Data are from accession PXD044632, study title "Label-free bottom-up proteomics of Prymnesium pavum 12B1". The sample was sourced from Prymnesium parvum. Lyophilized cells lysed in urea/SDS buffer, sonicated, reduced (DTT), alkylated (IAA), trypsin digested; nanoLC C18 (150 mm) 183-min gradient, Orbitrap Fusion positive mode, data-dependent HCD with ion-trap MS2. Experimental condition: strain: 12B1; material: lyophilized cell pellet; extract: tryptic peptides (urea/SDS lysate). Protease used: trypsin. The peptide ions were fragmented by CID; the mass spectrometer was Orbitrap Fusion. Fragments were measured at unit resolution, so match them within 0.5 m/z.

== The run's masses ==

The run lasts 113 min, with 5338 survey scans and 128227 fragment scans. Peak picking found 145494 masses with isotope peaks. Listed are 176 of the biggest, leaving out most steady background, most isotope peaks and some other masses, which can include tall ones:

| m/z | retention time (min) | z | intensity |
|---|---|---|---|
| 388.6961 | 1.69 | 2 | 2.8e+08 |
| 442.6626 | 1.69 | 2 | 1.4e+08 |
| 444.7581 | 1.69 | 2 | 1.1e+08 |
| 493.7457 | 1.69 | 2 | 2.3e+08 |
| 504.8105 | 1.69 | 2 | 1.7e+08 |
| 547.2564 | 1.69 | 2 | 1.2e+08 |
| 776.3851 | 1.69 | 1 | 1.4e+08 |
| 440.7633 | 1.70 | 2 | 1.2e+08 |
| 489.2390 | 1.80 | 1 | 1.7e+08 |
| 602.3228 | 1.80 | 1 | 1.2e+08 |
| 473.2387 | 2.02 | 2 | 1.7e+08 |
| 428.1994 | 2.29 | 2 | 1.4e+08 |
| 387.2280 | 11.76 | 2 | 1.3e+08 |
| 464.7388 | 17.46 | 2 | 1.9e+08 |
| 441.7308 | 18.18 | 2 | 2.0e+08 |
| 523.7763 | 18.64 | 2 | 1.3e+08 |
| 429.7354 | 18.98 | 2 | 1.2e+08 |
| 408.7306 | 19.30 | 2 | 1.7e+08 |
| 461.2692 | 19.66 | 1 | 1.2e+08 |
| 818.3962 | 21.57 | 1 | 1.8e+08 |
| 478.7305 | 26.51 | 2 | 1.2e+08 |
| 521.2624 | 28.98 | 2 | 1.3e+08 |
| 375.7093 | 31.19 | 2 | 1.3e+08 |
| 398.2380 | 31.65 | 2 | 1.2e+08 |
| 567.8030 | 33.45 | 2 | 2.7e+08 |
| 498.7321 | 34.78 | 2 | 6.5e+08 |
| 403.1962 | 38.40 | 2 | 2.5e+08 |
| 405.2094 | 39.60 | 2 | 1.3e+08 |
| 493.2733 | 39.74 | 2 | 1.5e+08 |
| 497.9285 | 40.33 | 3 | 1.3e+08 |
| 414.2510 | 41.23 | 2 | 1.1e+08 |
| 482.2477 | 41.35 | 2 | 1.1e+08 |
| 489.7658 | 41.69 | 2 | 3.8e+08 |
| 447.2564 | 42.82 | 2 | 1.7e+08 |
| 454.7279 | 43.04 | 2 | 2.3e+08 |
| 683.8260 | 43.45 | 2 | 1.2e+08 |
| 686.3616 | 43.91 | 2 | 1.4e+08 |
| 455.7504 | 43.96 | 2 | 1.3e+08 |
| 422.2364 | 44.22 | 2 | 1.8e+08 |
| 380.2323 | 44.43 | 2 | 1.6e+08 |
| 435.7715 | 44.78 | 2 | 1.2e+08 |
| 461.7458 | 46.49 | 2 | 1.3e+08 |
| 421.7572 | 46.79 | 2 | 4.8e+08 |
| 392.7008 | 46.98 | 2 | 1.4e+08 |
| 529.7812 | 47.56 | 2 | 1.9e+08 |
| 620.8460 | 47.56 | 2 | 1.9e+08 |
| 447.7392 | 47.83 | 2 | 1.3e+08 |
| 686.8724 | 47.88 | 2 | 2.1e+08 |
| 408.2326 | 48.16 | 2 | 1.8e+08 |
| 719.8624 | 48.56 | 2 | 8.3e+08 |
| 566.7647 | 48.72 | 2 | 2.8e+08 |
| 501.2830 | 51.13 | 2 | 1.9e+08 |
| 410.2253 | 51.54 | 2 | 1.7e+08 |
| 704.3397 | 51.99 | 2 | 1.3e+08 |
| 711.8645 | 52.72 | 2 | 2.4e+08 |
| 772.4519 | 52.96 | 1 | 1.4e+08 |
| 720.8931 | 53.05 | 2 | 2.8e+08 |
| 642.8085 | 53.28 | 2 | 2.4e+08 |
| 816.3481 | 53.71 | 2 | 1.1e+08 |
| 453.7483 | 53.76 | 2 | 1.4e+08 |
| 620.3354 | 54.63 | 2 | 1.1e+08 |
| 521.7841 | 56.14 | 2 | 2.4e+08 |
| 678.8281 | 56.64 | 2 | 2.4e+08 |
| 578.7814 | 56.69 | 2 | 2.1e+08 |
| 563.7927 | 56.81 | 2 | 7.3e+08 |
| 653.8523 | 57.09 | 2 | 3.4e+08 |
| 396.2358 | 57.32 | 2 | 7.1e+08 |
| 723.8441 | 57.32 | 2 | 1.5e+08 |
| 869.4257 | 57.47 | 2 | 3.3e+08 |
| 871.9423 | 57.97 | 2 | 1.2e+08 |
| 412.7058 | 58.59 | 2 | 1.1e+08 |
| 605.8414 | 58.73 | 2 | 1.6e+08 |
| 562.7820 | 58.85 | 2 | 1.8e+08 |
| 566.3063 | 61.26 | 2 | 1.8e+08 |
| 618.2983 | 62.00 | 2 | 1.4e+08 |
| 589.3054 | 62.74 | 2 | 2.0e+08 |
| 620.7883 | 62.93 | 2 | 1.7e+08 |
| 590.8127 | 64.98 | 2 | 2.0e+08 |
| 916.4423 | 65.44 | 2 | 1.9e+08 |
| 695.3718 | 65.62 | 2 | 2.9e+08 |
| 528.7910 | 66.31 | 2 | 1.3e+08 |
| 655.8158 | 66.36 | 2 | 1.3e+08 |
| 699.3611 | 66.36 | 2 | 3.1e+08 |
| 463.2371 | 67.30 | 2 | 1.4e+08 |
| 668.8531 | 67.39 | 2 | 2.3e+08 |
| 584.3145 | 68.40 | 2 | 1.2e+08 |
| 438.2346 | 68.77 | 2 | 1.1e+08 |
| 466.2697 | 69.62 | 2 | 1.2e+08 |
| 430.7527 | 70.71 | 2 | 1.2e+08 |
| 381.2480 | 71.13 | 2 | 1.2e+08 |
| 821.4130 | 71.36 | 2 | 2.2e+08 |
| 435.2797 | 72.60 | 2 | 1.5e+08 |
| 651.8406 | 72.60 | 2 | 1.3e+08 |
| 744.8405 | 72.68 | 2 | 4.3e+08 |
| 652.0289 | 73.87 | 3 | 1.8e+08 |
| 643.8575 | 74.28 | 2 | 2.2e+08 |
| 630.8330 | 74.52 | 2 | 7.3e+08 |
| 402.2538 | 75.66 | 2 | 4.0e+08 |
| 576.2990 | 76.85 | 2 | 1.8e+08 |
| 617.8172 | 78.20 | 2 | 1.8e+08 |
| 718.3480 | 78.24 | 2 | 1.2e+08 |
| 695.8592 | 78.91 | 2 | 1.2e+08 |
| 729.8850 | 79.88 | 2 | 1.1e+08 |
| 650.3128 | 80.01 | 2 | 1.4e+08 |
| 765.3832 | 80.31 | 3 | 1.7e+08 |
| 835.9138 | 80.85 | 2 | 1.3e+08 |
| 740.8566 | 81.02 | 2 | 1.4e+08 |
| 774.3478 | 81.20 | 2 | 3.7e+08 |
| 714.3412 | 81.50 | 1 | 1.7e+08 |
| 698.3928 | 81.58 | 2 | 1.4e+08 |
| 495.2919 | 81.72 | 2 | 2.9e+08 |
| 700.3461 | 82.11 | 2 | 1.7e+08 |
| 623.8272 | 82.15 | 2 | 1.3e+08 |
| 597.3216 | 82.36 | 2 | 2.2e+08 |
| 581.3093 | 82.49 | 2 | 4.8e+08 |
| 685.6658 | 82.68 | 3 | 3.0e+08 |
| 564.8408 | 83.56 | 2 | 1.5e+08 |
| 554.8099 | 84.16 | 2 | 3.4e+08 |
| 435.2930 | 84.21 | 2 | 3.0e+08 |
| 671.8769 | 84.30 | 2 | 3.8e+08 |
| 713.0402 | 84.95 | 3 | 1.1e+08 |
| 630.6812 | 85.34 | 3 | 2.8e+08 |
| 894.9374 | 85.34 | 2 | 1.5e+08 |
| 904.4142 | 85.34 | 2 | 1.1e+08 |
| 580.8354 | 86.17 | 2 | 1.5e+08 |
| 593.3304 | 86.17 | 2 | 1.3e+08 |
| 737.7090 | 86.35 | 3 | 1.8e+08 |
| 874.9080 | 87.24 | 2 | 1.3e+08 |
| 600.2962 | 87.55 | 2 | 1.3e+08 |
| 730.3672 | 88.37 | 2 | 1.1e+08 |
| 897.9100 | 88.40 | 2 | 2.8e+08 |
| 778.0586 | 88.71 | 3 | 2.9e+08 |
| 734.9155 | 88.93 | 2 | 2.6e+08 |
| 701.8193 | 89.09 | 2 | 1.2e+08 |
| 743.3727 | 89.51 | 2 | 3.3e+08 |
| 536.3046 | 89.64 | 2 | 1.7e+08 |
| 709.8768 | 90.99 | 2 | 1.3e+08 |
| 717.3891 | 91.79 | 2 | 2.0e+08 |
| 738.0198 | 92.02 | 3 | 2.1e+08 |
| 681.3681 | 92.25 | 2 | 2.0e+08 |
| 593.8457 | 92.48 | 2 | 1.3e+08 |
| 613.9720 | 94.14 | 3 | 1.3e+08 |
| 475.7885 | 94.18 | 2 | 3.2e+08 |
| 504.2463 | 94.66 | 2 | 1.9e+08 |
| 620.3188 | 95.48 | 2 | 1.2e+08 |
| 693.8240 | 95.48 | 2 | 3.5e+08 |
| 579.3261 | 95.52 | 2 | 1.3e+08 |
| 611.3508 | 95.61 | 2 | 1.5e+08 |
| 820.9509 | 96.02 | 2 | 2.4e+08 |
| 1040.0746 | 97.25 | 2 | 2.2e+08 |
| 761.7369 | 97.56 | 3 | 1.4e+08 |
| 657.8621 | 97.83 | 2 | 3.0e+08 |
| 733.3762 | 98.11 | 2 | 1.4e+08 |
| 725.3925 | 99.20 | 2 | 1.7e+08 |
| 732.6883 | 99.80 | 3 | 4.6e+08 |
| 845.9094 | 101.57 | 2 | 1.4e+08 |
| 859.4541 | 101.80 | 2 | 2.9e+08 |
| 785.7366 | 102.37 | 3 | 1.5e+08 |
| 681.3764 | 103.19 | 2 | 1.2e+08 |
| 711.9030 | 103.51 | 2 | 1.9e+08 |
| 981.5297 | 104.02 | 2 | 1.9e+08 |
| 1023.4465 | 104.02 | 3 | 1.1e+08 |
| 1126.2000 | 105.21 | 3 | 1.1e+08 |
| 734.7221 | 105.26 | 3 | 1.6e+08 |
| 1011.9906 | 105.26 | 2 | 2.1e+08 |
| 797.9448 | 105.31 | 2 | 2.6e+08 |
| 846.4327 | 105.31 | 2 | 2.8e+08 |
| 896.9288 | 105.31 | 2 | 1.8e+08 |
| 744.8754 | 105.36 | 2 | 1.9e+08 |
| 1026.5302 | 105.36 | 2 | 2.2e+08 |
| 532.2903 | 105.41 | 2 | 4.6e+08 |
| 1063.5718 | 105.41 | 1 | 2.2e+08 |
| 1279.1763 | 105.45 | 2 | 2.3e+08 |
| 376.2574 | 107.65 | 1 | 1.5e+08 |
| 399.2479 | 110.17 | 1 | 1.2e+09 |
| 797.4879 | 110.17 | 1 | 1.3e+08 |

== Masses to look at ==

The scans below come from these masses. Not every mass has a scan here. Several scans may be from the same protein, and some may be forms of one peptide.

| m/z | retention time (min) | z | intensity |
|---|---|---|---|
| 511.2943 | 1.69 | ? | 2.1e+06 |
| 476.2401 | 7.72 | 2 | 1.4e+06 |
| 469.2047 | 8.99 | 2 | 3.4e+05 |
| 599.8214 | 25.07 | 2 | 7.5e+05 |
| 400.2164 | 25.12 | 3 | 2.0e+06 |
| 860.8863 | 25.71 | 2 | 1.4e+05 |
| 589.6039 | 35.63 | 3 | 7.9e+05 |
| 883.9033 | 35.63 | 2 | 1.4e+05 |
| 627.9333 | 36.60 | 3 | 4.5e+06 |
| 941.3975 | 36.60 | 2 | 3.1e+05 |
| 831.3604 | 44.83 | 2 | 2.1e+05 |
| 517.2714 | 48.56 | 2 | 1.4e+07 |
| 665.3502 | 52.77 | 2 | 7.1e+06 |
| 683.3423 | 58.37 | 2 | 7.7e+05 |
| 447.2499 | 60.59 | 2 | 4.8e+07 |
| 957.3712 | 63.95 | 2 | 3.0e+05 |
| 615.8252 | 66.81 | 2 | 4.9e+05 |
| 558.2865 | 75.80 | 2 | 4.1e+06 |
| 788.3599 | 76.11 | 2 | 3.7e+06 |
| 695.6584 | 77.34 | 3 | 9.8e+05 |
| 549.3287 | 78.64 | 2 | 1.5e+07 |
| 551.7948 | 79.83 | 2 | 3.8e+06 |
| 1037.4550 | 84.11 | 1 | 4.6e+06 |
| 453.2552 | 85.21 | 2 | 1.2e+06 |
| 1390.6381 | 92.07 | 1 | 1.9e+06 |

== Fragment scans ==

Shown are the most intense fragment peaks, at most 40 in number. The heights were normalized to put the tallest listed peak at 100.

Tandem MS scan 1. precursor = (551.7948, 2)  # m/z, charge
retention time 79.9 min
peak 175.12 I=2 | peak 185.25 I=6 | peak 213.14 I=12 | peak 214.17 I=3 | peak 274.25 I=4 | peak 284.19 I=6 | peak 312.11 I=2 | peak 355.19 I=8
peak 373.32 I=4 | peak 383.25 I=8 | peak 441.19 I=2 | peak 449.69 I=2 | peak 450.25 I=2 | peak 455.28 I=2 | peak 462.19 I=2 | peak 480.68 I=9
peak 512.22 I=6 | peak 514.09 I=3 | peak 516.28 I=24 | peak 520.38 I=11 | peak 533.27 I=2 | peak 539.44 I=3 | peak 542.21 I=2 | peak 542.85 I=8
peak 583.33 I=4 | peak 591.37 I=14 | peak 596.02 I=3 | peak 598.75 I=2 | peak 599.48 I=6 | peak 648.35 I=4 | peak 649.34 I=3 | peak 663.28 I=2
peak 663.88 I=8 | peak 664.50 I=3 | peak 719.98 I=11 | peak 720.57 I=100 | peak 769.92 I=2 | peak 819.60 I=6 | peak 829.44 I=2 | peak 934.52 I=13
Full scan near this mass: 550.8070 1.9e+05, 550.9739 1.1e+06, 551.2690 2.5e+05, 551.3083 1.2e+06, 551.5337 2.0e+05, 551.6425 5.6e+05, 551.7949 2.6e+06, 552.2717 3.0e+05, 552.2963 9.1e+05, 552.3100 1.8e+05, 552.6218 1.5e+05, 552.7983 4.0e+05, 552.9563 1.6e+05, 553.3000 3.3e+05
What it could be:
1) APDVEAFVVR - confident
Fragment assignments: 175.12 (y1), 274.25 (y2), 284.19 (b3), 373.32 (y3), 383.25 (b4), 512.22 (b5), 516.28 (y9(2+)), 520.38 (y4), 542.85 (p-H2O(2+)), 583.33 (b6), 591.37 (y5), 720.57 (y6), 819.60 (y7), 829.44 (b8), 934.52 (y8)

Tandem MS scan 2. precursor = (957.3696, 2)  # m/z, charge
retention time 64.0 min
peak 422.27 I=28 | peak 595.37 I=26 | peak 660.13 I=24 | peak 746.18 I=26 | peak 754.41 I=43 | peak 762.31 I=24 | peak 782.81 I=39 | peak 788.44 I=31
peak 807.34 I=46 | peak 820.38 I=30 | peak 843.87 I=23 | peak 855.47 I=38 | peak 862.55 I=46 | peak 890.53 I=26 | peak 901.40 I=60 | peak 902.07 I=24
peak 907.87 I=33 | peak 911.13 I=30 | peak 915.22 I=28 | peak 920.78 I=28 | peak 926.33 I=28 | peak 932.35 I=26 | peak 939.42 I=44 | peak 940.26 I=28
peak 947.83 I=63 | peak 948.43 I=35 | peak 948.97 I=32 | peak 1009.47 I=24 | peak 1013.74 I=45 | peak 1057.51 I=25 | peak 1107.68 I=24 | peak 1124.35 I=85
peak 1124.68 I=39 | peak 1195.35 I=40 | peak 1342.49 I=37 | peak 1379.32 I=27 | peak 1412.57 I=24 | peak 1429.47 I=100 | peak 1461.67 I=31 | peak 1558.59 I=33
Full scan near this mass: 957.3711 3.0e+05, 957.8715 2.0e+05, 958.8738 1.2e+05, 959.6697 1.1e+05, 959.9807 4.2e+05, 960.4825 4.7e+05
What it could be:
1) INAGESFADDDDEDMGGR - fairly confident
Fragment assignments: 762.31 (y7-NH3 or a8), 843.87 (y16(2+)), 948.43 (p-H2O(2+)), 1009.47 (y9), 1124.35 (y10), 1195.35 (y11), 1342.49 (y12), 1412.57 (y13-NH3), 1429.47 (y13), 1558.59 (y14)

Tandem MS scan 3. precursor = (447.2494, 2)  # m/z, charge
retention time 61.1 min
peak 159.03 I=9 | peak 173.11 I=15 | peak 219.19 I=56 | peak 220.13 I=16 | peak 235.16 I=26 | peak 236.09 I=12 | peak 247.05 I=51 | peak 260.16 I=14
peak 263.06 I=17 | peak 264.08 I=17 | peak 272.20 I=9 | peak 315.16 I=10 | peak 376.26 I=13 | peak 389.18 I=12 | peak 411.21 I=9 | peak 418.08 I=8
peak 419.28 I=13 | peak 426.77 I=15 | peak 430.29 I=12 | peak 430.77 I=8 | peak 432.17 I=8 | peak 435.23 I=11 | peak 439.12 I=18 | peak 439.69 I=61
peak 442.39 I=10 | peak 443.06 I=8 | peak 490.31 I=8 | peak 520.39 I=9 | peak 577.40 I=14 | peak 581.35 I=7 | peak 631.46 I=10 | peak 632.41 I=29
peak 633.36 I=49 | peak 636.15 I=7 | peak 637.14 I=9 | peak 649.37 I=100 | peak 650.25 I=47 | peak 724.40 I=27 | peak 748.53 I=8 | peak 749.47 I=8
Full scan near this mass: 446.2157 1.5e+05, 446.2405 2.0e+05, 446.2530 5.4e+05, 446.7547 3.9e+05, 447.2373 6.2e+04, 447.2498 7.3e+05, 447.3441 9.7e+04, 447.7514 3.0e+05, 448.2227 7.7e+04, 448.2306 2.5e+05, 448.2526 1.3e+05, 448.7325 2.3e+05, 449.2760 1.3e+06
What it could be: no reliable match

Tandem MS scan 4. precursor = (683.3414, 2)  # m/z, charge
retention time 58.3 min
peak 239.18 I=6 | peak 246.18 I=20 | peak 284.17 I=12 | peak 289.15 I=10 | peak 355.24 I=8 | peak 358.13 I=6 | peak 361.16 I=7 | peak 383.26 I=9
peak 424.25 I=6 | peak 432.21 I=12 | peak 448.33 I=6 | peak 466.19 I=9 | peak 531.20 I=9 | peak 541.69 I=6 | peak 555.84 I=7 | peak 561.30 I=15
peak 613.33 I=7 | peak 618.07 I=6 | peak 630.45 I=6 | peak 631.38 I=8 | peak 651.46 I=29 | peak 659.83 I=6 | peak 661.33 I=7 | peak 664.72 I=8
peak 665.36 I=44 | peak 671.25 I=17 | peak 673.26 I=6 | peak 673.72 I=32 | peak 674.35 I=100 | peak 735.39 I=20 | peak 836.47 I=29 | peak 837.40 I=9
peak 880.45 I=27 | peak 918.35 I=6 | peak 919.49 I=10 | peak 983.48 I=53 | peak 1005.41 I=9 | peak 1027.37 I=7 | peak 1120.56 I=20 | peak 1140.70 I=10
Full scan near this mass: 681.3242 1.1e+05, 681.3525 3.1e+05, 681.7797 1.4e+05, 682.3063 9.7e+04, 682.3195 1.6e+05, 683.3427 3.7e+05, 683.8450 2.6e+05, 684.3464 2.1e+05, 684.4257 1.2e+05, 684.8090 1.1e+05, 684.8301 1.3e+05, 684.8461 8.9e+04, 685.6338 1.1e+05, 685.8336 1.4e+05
What it could be:
1) IGLVM[Oxidation]TGM[Oxidation]VADAR - confident
Fragment assignments: 246.18 (y2), 284.17 (b3), 355.24 (a4), 361.16 (y3), 383.26 (b4), 432.21 (y4), 531.20 (y5), 541.69 (y10(2+)), 613.33 (b6-H2O), 631.38 (b6), 661.33 (y6-NH3), 674.35 (p-H2O(2+)), 735.39 (y7), 836.47 (y8), 837.40 (y8+i), 983.48 (y9), 1005.41 (b10), 1120.56 (b11)

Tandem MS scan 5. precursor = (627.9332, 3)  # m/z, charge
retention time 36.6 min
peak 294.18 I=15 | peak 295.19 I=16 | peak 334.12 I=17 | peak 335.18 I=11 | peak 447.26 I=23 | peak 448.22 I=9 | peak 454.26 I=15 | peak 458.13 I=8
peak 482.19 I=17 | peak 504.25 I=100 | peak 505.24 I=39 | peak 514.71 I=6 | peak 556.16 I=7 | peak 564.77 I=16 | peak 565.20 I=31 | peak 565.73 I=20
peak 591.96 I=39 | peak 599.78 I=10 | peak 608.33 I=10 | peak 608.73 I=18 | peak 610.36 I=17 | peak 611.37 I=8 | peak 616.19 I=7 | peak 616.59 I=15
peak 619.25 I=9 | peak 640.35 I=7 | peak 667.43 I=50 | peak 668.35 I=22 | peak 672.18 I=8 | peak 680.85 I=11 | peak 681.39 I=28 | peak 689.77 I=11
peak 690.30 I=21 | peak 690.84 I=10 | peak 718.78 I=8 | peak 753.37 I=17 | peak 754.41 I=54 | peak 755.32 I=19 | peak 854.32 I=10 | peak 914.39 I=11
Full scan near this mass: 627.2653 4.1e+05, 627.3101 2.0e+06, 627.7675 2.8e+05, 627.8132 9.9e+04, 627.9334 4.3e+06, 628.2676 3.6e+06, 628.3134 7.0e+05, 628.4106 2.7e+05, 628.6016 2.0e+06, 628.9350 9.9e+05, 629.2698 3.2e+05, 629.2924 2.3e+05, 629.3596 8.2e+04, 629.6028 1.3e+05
What it could be:
1) AGDHC[Carbamidomethyl]VITNC[Carbamidomethyl]SYGGTNR - confident
Fragment assignments: 447.26 (y4), 448.22 (y4+i), 458.13 (y8(2+)), 504.25 (y5), 505.24 (y5+i), 514.71 (y9(2+)), 564.77 (b10(2+)), 565.73 (y10(2+)), 608.73 (b11(2+)), 640.35 (b6), 667.43 (y6), 668.35 (y6+i), 680.85 (b12-H2O(2+)), 689.77 (b12(2+)), 718.78 (b13(2+)), 753.37 (b7), 754.41 (y7), 755.32 (y7+i), 854.32 (b8 or b16(2+)), 914.39 (y8)

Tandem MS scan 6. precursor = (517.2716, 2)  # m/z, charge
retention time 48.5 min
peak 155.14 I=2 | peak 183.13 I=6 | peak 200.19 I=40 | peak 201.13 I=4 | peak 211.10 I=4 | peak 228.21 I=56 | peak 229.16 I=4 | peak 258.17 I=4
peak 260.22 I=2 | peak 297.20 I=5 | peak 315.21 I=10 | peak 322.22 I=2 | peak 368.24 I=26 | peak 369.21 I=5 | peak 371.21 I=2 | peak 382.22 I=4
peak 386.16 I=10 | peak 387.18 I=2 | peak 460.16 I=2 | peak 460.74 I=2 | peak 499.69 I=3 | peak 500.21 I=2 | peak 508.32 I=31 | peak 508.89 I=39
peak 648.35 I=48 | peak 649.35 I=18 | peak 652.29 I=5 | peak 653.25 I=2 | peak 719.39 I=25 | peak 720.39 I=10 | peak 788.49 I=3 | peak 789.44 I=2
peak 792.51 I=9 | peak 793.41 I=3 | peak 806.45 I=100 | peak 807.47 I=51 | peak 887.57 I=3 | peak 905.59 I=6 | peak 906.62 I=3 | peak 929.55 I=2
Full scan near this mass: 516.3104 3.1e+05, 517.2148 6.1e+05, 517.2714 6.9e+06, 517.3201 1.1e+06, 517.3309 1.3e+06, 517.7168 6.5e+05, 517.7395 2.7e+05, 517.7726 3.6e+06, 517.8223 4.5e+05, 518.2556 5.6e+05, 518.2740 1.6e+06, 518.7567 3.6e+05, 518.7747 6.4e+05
What it could be:
1) NLSAPQTFR - confident
Fragment assignments: 200.19 (a2), 211.10 (b2-NH3), 228.21 (b2), 297.20 (b3-H2O), 315.21 (b3), 322.22 (y2), 368.24 (b4-H2O), 386.16 (b4), 387.18 (b4+i), 508.32 (p-H2O(2+)), 648.35 (y5), 649.35 (y5+i), 719.39 (y6), 720.39 (y6+i), 788.49 (y7-H2O), 806.45 (y7), 807.47 (y7+i)

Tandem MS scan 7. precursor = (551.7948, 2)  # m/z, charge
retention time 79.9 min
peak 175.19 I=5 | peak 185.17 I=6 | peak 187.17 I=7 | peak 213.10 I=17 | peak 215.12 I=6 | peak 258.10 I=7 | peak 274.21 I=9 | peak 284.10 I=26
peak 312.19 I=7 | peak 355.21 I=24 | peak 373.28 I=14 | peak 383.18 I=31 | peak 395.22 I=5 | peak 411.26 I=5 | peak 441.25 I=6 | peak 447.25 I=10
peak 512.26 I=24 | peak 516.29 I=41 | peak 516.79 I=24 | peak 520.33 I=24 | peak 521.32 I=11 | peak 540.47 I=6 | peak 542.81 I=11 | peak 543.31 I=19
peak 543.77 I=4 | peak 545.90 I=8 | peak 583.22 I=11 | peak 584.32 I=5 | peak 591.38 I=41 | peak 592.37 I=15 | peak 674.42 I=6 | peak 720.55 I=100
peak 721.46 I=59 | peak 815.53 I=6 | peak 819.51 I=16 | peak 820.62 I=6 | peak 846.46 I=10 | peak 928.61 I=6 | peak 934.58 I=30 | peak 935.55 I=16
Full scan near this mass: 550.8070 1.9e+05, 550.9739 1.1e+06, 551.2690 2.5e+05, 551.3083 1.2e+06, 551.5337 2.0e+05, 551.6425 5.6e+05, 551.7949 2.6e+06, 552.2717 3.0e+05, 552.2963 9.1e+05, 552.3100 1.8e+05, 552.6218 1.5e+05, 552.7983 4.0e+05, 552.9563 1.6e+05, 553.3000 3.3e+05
The same precursor as scan 1 and at about the same time. Shared peaks include that scan's y2, y3, y4, y5, y6, y7, y8 and y9(2+).
What it could be:
1) APDVEAFVVR - confident
Fragment assignments: 175.19 (y1), 274.21 (y2), 284.10 (b3), 355.21 (a4), 373.28 (y3), 383.18 (b4), 512.26 (b5), 516.29 (y9(2+)), 520.33 (y4), 521.32 (y4+i), 542.81 (p-H2O(2+)), 583.22 (b6), 584.32 (b6+i), 591.38 (y5), 592.37 (y5+i), 720.55 (y6), 721.46 (y6+i), 819.51 (y7), 820.62 (y7+i), 928.61 (b9), 934.58 (y8), 935.55 (y8+i)

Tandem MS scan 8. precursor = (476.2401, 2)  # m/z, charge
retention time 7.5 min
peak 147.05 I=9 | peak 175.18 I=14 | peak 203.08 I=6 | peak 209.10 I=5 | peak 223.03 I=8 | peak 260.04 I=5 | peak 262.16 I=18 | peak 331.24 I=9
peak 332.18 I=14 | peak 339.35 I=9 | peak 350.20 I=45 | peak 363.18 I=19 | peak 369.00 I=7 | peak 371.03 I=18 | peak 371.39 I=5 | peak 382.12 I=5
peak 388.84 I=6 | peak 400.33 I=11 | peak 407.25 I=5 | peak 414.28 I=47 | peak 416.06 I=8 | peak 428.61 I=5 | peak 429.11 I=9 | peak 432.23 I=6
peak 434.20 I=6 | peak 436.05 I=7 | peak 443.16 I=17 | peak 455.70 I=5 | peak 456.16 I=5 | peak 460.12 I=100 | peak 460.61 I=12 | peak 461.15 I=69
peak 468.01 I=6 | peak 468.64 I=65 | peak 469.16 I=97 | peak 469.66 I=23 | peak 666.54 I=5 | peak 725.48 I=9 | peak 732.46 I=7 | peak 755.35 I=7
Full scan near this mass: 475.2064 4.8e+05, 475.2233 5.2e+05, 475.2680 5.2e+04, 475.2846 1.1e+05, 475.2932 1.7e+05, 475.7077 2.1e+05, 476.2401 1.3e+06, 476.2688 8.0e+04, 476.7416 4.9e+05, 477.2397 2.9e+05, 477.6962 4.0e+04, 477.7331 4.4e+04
What it could be: no peptide assigned

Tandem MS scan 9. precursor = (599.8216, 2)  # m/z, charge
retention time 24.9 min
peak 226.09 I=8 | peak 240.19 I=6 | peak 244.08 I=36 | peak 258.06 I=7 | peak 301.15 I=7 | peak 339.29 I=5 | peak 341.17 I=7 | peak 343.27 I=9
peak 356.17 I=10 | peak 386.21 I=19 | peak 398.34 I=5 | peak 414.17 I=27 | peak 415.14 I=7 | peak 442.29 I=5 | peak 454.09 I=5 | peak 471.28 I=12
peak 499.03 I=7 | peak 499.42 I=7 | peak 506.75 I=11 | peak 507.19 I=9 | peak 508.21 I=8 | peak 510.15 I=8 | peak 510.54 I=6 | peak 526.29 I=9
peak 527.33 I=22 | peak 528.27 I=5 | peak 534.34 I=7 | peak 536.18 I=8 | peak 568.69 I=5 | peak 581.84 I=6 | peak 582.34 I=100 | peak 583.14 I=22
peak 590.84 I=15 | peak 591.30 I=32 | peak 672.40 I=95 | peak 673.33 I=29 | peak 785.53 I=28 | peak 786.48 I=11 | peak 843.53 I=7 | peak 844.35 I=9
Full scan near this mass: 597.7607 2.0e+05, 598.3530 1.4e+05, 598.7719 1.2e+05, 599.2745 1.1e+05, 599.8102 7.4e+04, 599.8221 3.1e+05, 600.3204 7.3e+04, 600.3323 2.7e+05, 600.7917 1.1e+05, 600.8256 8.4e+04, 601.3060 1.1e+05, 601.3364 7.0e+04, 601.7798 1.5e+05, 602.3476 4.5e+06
What it could be:
1) ADNIIPGQDKK - confident
Fragment assignments: 301.15 (b3), 386.21 (a4), 414.17 (b4), 415.14 (b4+i), 499.42 (a5), 506.75 (y9(2+)), 510.15 (b5-NH3), 527.33 (b5), 528.27 (b5+i), 591.30 (p-H2O(2+)), 672.40 (y6), 673.33 (y6+i), 785.53 (y7), 786.48 (y7+i)

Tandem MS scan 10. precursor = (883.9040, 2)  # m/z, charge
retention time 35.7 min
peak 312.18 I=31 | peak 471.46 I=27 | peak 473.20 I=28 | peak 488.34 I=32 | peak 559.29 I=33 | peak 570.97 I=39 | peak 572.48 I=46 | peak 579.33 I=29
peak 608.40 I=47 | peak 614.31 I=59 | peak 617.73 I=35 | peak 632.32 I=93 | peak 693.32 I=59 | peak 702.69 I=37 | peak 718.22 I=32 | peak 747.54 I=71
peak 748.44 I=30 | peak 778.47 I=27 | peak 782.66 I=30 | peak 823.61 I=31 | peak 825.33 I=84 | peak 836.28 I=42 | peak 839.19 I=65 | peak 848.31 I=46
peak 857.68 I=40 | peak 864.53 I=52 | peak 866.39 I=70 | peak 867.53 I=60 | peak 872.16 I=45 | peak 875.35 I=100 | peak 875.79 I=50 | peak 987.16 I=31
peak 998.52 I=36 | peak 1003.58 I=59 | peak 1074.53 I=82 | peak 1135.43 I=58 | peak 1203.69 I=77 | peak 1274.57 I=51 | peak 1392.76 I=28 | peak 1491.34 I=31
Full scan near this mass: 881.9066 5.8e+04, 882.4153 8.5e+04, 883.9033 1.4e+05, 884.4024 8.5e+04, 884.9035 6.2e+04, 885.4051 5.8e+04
What it could be:
1) SFEEAEAQKDQEVEK - confident
Fragment assignments: 632.32 (y5), 693.32 (b6), 702.69 (y12(2+)), 747.54 (y6), 748.44 (y6+i), 1003.58 (y8), 1074.53 (y9), 1135.43 (b10), 1203.69 (y10), 1274.57 (y11), 1392.76 (b12)

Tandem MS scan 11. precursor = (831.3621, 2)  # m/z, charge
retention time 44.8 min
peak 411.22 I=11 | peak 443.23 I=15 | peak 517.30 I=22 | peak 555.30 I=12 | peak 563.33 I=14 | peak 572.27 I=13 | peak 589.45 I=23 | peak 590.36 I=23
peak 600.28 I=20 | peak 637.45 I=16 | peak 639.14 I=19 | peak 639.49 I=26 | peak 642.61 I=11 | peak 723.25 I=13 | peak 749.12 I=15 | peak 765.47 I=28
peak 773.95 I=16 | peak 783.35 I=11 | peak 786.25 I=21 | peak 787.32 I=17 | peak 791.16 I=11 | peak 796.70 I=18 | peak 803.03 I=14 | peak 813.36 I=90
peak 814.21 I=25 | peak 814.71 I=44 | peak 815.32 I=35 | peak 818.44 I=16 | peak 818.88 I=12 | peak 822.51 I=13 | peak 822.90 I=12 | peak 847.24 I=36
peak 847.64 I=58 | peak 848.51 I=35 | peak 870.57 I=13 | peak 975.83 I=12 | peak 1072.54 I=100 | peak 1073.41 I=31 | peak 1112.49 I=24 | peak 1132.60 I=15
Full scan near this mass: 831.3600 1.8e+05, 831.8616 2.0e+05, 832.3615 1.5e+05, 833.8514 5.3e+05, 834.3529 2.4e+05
What it could be:
1) FPSEEPQPAEGC[Carbamidomethyl]ASR - fairly confident
Fragment assignments: 443.23 (b4-H2O), 572.27 (b5-H2O), 590.36 (b5), 815.32 (b7), 822.51 (p-H2O(2+)), 847.64 (y8), 848.51 (y8+i), 1072.54 (y10), 1073.41 (y10+i), 1112.49 (b10)

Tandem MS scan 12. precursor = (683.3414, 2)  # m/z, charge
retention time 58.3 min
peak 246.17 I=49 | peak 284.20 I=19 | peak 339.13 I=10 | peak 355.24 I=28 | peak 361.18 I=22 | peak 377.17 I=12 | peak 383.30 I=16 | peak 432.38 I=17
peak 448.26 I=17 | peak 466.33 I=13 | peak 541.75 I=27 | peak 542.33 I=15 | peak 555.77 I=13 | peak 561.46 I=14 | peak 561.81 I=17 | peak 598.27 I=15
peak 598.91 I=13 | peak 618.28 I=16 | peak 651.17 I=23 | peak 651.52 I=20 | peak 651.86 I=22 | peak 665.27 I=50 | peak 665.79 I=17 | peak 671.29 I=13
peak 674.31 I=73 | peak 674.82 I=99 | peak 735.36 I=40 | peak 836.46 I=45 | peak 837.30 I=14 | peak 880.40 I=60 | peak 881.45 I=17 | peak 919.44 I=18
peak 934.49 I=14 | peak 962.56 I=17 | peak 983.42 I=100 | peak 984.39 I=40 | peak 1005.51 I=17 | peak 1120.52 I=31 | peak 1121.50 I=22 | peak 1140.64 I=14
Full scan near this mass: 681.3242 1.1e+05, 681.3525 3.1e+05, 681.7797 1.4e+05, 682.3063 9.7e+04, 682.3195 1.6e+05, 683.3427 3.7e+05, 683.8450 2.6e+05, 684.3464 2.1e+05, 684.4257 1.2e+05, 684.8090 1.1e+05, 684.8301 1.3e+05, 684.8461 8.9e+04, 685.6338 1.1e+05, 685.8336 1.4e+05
The same precursor as scan 4 and at about the same time. The peaks in common include that scan's b10, b11, y2, y3, y7, y8, y9 and y10(2+).
What it could be:
1) IGLVM[Oxidation]TGM[Oxidation]VADAR - confident
Fragment assignments: 246.17 (y2), 284.20 (b3), 355.24 (a4), 361.18 (y3), 383.30 (b4), 541.75 (y10(2+)), 598.27 (y11(2+)), 674.82 (p-H2O(2+)), 735.36 (y7), 836.46 (y8), 837.30 (y8+i), 934.49 (b9), 983.42 (y9), 984.39 (y9+i), 1005.51 (b10), 1120.52 (b11), 1121.50 (b11+i)

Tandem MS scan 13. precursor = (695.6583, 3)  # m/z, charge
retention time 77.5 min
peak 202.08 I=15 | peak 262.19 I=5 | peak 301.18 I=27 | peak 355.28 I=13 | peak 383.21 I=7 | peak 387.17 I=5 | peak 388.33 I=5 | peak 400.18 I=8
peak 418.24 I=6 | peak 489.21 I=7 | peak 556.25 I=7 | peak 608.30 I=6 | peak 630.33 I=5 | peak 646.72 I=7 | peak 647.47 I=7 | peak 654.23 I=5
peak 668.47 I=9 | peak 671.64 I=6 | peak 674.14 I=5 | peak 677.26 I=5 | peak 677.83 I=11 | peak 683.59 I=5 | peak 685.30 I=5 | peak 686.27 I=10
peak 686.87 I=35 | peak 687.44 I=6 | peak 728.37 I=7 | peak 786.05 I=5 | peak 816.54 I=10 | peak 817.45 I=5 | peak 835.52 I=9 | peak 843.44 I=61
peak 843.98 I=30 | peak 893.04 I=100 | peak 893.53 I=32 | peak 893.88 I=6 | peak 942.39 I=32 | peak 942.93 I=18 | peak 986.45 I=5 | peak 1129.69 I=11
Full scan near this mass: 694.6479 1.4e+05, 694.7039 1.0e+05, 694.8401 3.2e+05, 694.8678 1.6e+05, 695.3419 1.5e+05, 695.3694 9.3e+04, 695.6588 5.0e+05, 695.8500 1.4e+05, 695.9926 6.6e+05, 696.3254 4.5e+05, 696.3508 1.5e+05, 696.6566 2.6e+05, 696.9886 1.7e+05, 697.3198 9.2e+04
What it could be:
1) SNVVDDMVNSNSIM[Oxidation]YKPR - leaning
2) SNVVDDM[Oxidation]VNSNSIMYKPR - doubtful
Localization is not certain.
Fragment assignments (first sequence): 202.08 (b2), 301.18 (b3), 400.18 (y3 or b4), 556.25 (y9(2+)), 630.33 (b6), 728.37 (y12(2+)), 786.05 (y13(2+)), 843.44 (y14(2+) or b15(2+)), 893.04 (y15(2+)), 942.39 (y16(2+))

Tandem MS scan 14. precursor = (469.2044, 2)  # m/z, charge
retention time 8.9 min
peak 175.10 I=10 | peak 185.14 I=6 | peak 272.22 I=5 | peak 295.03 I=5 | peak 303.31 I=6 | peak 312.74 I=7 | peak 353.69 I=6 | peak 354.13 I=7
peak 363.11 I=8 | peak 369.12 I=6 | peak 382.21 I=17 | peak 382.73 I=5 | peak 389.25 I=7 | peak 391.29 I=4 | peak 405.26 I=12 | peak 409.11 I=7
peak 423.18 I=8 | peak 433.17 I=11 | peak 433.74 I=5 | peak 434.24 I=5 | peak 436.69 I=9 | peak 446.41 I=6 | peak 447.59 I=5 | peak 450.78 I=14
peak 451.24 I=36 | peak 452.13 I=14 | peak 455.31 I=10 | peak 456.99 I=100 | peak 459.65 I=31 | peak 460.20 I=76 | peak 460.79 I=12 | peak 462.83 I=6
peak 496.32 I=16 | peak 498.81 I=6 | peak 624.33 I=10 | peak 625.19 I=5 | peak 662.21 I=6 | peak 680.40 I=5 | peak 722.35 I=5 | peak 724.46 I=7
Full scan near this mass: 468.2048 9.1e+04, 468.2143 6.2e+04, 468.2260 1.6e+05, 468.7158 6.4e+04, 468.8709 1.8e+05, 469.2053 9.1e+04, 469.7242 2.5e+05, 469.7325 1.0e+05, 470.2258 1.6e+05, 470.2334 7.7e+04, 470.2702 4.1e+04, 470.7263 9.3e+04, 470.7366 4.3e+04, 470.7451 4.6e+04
What it could be: no reliable match

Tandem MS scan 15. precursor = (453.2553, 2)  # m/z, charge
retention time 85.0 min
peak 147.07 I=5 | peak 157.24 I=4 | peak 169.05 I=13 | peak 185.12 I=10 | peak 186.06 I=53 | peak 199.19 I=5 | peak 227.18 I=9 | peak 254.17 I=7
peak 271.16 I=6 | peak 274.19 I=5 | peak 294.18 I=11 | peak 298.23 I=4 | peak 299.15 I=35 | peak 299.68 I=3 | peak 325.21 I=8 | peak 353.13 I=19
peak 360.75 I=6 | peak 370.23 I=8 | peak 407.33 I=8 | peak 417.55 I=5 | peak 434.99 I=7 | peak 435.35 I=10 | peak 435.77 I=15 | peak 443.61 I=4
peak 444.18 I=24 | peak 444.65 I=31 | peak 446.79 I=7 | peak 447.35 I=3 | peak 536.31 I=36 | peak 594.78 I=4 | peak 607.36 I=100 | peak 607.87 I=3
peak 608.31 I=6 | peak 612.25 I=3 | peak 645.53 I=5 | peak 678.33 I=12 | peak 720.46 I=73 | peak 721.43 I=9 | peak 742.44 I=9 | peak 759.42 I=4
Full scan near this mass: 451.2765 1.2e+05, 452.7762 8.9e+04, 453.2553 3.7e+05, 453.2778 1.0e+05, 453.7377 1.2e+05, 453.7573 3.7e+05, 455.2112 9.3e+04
What it could be:
1) ANLAELFK - confident
Fragment assignments: 147.07 (y1), 169.05 (b2-NH3), 186.06 (b2), 271.16 (a3), 294.18 (y2), 299.15 (b3), 353.13 (b4-NH3), 360.75 (y6(2+)), 370.23 (b4), 407.33 (y3), 444.65 (p-H2O(2+)), 536.31 (y4), 607.36 (y5), 612.25 (b6), 720.46 (y6), 721.43 (y6+i), 742.44 (b7-NH3), 759.42 (b7)

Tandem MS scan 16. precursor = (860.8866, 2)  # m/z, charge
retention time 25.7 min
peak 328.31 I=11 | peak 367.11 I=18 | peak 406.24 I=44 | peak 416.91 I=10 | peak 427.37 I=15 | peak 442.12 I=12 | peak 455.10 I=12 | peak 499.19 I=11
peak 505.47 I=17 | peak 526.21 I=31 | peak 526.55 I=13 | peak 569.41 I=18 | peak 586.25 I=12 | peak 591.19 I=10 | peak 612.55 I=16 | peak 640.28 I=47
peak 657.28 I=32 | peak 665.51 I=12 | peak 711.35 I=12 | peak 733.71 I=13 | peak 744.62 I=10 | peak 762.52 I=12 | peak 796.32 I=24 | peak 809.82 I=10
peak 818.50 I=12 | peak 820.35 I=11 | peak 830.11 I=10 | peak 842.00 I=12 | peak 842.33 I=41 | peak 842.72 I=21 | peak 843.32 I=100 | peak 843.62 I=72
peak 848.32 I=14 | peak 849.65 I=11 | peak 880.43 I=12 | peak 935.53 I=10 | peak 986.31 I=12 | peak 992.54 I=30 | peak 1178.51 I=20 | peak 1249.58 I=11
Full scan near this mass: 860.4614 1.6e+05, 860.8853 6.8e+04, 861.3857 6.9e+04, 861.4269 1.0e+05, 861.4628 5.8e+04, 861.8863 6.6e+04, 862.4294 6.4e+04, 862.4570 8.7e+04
What it could be:
1) LASAEADAGDTQGGSGASR - fairly confident
Fragment assignments: 591.19 (y7), 640.28 (b7-H2O), 711.35 (b8-H2O), 820.35 (y9), 935.53 (y10), 992.54 (y11), 1178.51 (y13), 1249.58 (y14)

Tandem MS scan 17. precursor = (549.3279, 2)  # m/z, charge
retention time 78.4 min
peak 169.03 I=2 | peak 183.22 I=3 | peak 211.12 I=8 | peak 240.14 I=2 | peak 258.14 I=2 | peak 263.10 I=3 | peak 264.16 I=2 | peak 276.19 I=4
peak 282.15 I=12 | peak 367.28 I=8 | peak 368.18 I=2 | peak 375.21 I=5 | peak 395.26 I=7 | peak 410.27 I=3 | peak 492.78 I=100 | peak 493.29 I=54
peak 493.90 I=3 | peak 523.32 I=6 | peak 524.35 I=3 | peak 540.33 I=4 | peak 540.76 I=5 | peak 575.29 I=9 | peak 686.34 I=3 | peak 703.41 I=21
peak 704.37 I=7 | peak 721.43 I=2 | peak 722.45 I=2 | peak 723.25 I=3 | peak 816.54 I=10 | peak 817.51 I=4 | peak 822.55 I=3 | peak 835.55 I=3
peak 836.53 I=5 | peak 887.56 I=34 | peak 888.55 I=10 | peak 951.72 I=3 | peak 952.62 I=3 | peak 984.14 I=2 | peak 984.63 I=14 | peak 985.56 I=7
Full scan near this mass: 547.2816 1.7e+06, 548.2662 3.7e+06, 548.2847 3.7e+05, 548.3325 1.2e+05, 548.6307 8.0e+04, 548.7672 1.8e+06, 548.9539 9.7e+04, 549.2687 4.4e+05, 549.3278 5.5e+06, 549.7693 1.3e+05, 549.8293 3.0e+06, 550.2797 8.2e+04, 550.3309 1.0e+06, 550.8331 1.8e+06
What it could be: unidentified

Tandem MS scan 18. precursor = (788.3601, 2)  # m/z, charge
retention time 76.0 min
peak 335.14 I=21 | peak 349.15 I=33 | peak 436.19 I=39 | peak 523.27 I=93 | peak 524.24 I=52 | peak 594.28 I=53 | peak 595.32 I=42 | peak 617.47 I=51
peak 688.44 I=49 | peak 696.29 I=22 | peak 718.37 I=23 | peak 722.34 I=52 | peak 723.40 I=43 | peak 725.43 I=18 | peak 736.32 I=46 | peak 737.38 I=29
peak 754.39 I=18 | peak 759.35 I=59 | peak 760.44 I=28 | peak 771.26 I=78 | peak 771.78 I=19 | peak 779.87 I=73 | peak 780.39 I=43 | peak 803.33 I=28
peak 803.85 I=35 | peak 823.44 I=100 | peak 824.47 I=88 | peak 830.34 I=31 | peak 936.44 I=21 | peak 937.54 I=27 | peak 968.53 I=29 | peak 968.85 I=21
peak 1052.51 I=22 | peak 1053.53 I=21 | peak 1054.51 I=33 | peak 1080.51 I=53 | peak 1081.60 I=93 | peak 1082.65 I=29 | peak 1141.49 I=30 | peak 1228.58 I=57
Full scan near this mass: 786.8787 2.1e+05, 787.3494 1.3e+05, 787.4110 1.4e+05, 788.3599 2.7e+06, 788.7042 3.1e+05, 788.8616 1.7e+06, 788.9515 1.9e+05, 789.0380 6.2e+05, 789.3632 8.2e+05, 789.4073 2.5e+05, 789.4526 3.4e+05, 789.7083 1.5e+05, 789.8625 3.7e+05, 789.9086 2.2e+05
What it could be:
1) ANYFGSLTQASTC[Carbamidomethyl]R - confident
Fragment assignments: 335.14 (y2), 349.15 (b3), 436.19 (y3), 523.27 (y4), 594.28 (y5), 696.29 (y12(2+)), 722.34 (y6), 736.32 (b7-NH3), 823.44 (y7), 936.44 (y8), 1053.53 (b10), 1080.51 (y10)

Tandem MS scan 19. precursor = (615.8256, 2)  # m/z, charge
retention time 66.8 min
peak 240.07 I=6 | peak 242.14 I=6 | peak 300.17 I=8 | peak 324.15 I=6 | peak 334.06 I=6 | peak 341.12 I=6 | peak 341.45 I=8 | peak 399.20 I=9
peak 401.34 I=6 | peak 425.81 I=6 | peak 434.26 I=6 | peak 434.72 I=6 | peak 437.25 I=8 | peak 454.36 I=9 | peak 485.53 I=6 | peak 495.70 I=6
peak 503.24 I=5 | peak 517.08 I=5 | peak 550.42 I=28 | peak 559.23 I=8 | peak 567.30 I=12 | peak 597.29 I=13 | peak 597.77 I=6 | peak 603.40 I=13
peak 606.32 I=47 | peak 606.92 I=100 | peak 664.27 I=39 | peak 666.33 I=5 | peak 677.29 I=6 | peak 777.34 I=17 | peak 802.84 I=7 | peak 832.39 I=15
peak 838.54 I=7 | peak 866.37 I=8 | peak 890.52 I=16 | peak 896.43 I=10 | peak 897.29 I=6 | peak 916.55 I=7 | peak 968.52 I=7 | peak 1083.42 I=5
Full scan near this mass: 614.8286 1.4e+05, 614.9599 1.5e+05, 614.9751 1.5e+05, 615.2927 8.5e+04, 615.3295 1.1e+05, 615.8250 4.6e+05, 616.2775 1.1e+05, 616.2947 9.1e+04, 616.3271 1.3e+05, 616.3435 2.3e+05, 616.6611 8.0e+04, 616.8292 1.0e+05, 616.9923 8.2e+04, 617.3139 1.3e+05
What it could be:
1) QLVLLGGGEC[Carbamidomethyl]GK - confident
Fragment assignments: 242.14 (b2), 324.15 (b3-NH3), 341.12 (b3), 437.25 (b4-NH3), 454.36 (b4), 550.42 (b5-NH3 or y5), 567.30 (b5), 606.92 (p-H2O(2+)), 664.27 (y7), 777.34 (y8), 890.52 (y9)

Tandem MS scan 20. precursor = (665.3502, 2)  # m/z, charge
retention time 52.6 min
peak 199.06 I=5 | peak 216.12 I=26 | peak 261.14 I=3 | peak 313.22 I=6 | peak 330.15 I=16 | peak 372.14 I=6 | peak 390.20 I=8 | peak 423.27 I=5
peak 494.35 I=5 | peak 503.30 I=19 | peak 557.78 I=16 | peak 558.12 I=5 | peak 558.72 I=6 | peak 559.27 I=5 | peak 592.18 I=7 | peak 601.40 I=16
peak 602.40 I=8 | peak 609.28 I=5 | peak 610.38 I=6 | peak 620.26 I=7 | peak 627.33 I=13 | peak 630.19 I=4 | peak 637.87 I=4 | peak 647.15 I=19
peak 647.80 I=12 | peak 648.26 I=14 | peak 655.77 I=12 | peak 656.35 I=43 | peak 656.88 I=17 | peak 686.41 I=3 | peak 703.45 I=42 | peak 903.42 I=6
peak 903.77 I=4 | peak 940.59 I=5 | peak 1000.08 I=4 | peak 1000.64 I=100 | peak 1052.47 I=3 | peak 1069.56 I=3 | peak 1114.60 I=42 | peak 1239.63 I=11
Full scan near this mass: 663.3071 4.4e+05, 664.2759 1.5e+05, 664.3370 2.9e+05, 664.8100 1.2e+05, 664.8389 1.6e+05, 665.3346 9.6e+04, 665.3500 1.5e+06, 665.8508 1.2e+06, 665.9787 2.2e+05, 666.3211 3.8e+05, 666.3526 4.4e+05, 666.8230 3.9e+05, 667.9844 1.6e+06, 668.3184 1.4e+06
What it could be:
1) TNNPTVTVLENK - confident
Fragment assignments: 199.06 (b2-NH3), 216.12 (b2), 261.14 (y2), 313.22 (b3-NH3), 330.15 (b3), 372.14 (y3-H2O), 390.20 (y3), 503.30 (y4), 557.78 (y10(2+)), 602.40 (y5), 609.28 (b6-H2O), 610.38 (b6-NH3), 627.33 (b6), 656.35 (p-H2O(2+)), 686.41 (y6-NH3), 703.45 (y6), 903.42 (y8), 940.59 (b9), 1000.64 (y9), 1052.47 (b10-NH3), 1069.56 (b10), 1114.60 (y10)

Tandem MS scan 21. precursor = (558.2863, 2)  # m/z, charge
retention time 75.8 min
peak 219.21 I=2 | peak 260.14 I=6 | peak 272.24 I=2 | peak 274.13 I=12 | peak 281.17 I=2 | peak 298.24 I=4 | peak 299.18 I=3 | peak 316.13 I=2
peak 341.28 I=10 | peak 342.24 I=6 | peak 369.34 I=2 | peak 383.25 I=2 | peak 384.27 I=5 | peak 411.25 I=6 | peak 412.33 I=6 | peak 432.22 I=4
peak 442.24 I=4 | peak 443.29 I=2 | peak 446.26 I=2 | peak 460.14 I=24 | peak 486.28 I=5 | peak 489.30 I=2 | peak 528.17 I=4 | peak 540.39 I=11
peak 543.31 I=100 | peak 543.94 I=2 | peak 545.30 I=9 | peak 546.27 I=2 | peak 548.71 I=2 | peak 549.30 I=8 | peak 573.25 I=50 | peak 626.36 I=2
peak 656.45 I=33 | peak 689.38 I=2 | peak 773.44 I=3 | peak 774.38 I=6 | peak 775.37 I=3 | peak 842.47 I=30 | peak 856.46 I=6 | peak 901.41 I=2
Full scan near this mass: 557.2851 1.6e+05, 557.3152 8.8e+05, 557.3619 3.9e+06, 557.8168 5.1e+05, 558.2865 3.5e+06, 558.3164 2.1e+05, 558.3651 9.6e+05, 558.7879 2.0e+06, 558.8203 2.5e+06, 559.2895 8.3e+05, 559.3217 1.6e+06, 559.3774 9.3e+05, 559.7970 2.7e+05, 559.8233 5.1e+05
What it could be:
1) SGEWIPGELK - confident
Fragment assignments: 260.14 (y2), 274.13 (b3), 432.22 (a4), 442.24 (b4-H2O), 446.26 (y4), 460.14 (b4), 486.28 (y8(2+)), 543.31 (y5), 545.30 (a5), 549.30 (p-H2O(2+)), 573.25 (b5), 656.45 (y6), 842.47 (y7), 856.46 (b8)

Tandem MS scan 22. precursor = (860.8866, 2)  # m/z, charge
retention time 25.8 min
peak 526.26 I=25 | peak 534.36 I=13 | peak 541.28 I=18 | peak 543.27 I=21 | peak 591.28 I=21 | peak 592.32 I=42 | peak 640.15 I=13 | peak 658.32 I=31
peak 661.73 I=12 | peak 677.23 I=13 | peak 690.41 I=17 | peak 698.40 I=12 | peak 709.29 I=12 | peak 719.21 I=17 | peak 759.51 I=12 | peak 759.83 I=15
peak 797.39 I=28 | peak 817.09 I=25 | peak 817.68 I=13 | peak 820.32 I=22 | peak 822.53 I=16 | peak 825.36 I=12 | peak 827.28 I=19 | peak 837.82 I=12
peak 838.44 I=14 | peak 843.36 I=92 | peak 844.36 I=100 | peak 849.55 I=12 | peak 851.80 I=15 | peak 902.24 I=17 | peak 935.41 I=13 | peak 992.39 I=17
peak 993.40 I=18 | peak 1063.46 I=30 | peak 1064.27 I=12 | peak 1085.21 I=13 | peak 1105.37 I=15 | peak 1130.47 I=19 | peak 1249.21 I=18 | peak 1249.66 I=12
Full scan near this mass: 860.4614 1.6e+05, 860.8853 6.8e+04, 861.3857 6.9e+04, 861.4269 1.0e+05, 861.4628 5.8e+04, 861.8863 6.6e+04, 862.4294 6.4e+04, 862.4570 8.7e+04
Same precursor as scan 16 and at about the same time. Recurring here: scan 16's y7, y9, y10, y11 and y14.
What it could be:
1) LASAEADAGDTQGGSGASR - confident
Fragment assignments: 534.36 (y6), 543.27 (b6), 591.28 (y7), 658.32 (b7), 719.21 (y8), 820.32 (y9), 851.80 (p-H2O(2+)), 935.41 (y10), 992.39 (y11), 1063.46 (y12), 1064.27 (y12+i), 1130.47 (b12), 1249.66 (y14)

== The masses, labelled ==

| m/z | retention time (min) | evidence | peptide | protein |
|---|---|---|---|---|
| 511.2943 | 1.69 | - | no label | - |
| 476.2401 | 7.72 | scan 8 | no label | - |
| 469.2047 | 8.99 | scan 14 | no label | - |
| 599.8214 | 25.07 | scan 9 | ADNIIPGQDKK | inositol-3-phosphate synthase (A0AB34JEP3) |
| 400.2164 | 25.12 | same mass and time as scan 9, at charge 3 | ADNIIPGQDKK | inositol-3-phosphate synthase (A0AB34JEP3) |
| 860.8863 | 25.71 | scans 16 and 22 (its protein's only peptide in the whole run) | LASAEADAGDTQGGSGASR | GYF domain-containing protein (A0AB34JKL7) (rests on one peptide) |
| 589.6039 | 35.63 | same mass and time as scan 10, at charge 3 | SFEEAEAQKDQEVEK | CCDC113/CCDC96 coiled-coil domain-containing protein (A0AB34I9R8) |
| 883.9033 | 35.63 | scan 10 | SFEEAEAQKDQEVEK | CCDC113/CCDC96 coiled-coil domain-containing protein (A0AB34I9R8) |
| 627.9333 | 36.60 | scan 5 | AGDHC[Carbamidomethyl]VITNC[Carbamidomethyl]SYGGTNR | plant cystathionine gamma-synthase (A0AB34IQY1) |
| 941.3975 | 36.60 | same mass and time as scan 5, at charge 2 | AGDHC[Carbamidomethyl]VITNC[Carbamidomethyl]SYGGTNR | plant cystathionine gamma-synthase (A0AB34IQY1) |
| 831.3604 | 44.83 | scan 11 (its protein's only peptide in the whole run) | FPSEEPQPAEGC[Carbamidomethyl]ASR | Sulfatase-modifying factor enzyme-like domain-containing protein (A0AB34K7M0) (rests on one peptide) |
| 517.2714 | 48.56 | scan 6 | NLSAPQTFR | inositol-3-phosphate synthase (A0AB34JEP3) |
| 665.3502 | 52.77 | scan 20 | TNNPTVTVLENK | plant cystathionine gamma-synthase (A0AB34IQY1) |
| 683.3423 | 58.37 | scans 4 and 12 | IGLVM[Oxidation]TGM[Oxidation]VADAR | Proteasome alpha-type subunits domain-containing protein (A0AB34K656) |
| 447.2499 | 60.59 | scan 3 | no label | - |
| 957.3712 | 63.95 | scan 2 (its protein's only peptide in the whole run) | INAGESFADDDDEDMGGR | Uncharacterized protein (A0AB34K5I4) (rests on one peptide) |
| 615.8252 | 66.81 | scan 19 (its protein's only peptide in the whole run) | QLVLLGGGEC[Carbamidomethyl]GK | Uncharacterized protein (A0AB34IC94) (rests on one peptide) |
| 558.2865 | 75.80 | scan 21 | SGEWIPGELK | plant cystathionine gamma-synthase (A0AB34IQY1) |
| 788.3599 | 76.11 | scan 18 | ANYFGSLTQASTC[Carbamidomethyl]R | inositol-3-phosphate synthase (A0AB34JEP3) |
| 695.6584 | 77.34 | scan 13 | SNVVDDMVNSNSIM[Oxidation]YKPR (site uncertain) | inositol-3-phosphate synthase (A0AB34JEP3) |
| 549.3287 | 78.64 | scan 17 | no label | - |
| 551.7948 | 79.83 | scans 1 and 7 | APDVEAFVVR | Proteasome alpha-type subunits domain-containing protein (A0AB34K656) |
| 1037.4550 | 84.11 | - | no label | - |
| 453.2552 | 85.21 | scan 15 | ANLAELFK | CCDC113/CCDC96 coiled-coil domain-containing protein (A0AB34I9R8) |
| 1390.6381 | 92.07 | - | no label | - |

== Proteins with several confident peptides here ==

- Scans 1, 4, 7 and 12: 2 peptides of Proteasome alpha-type subunits domain-containing protein (AB1Y20_000909, A0AB34K656). These scans cover residues 146-158 and 287-296 of its 328 residues.
- Scans 5, 20 and 21: 3 peptides of plant cystathionine gamma-synthase (AB1Y20_010489, A0AB34IQY1). These scans cover residues 29-38, 85-96 and 126-142 of its 422 residues.
- Scans 6, 9, 13 and 18: 4 peptides of inositol-3-phosphate synthase (AB1Y20_023734, A0AB34JEP3). These scans cover residues 328-341, 425-435, 577-585 and 592-609 of its 763 residues.
- Scans 10 and 15: 2 peptides of CCDC113/CCDC96 coiled-coil domain-containing protein (AB1Y20_016955, A0AB34I9R8). These scans cover residues 245-252 and 372-386 of its 565 residues.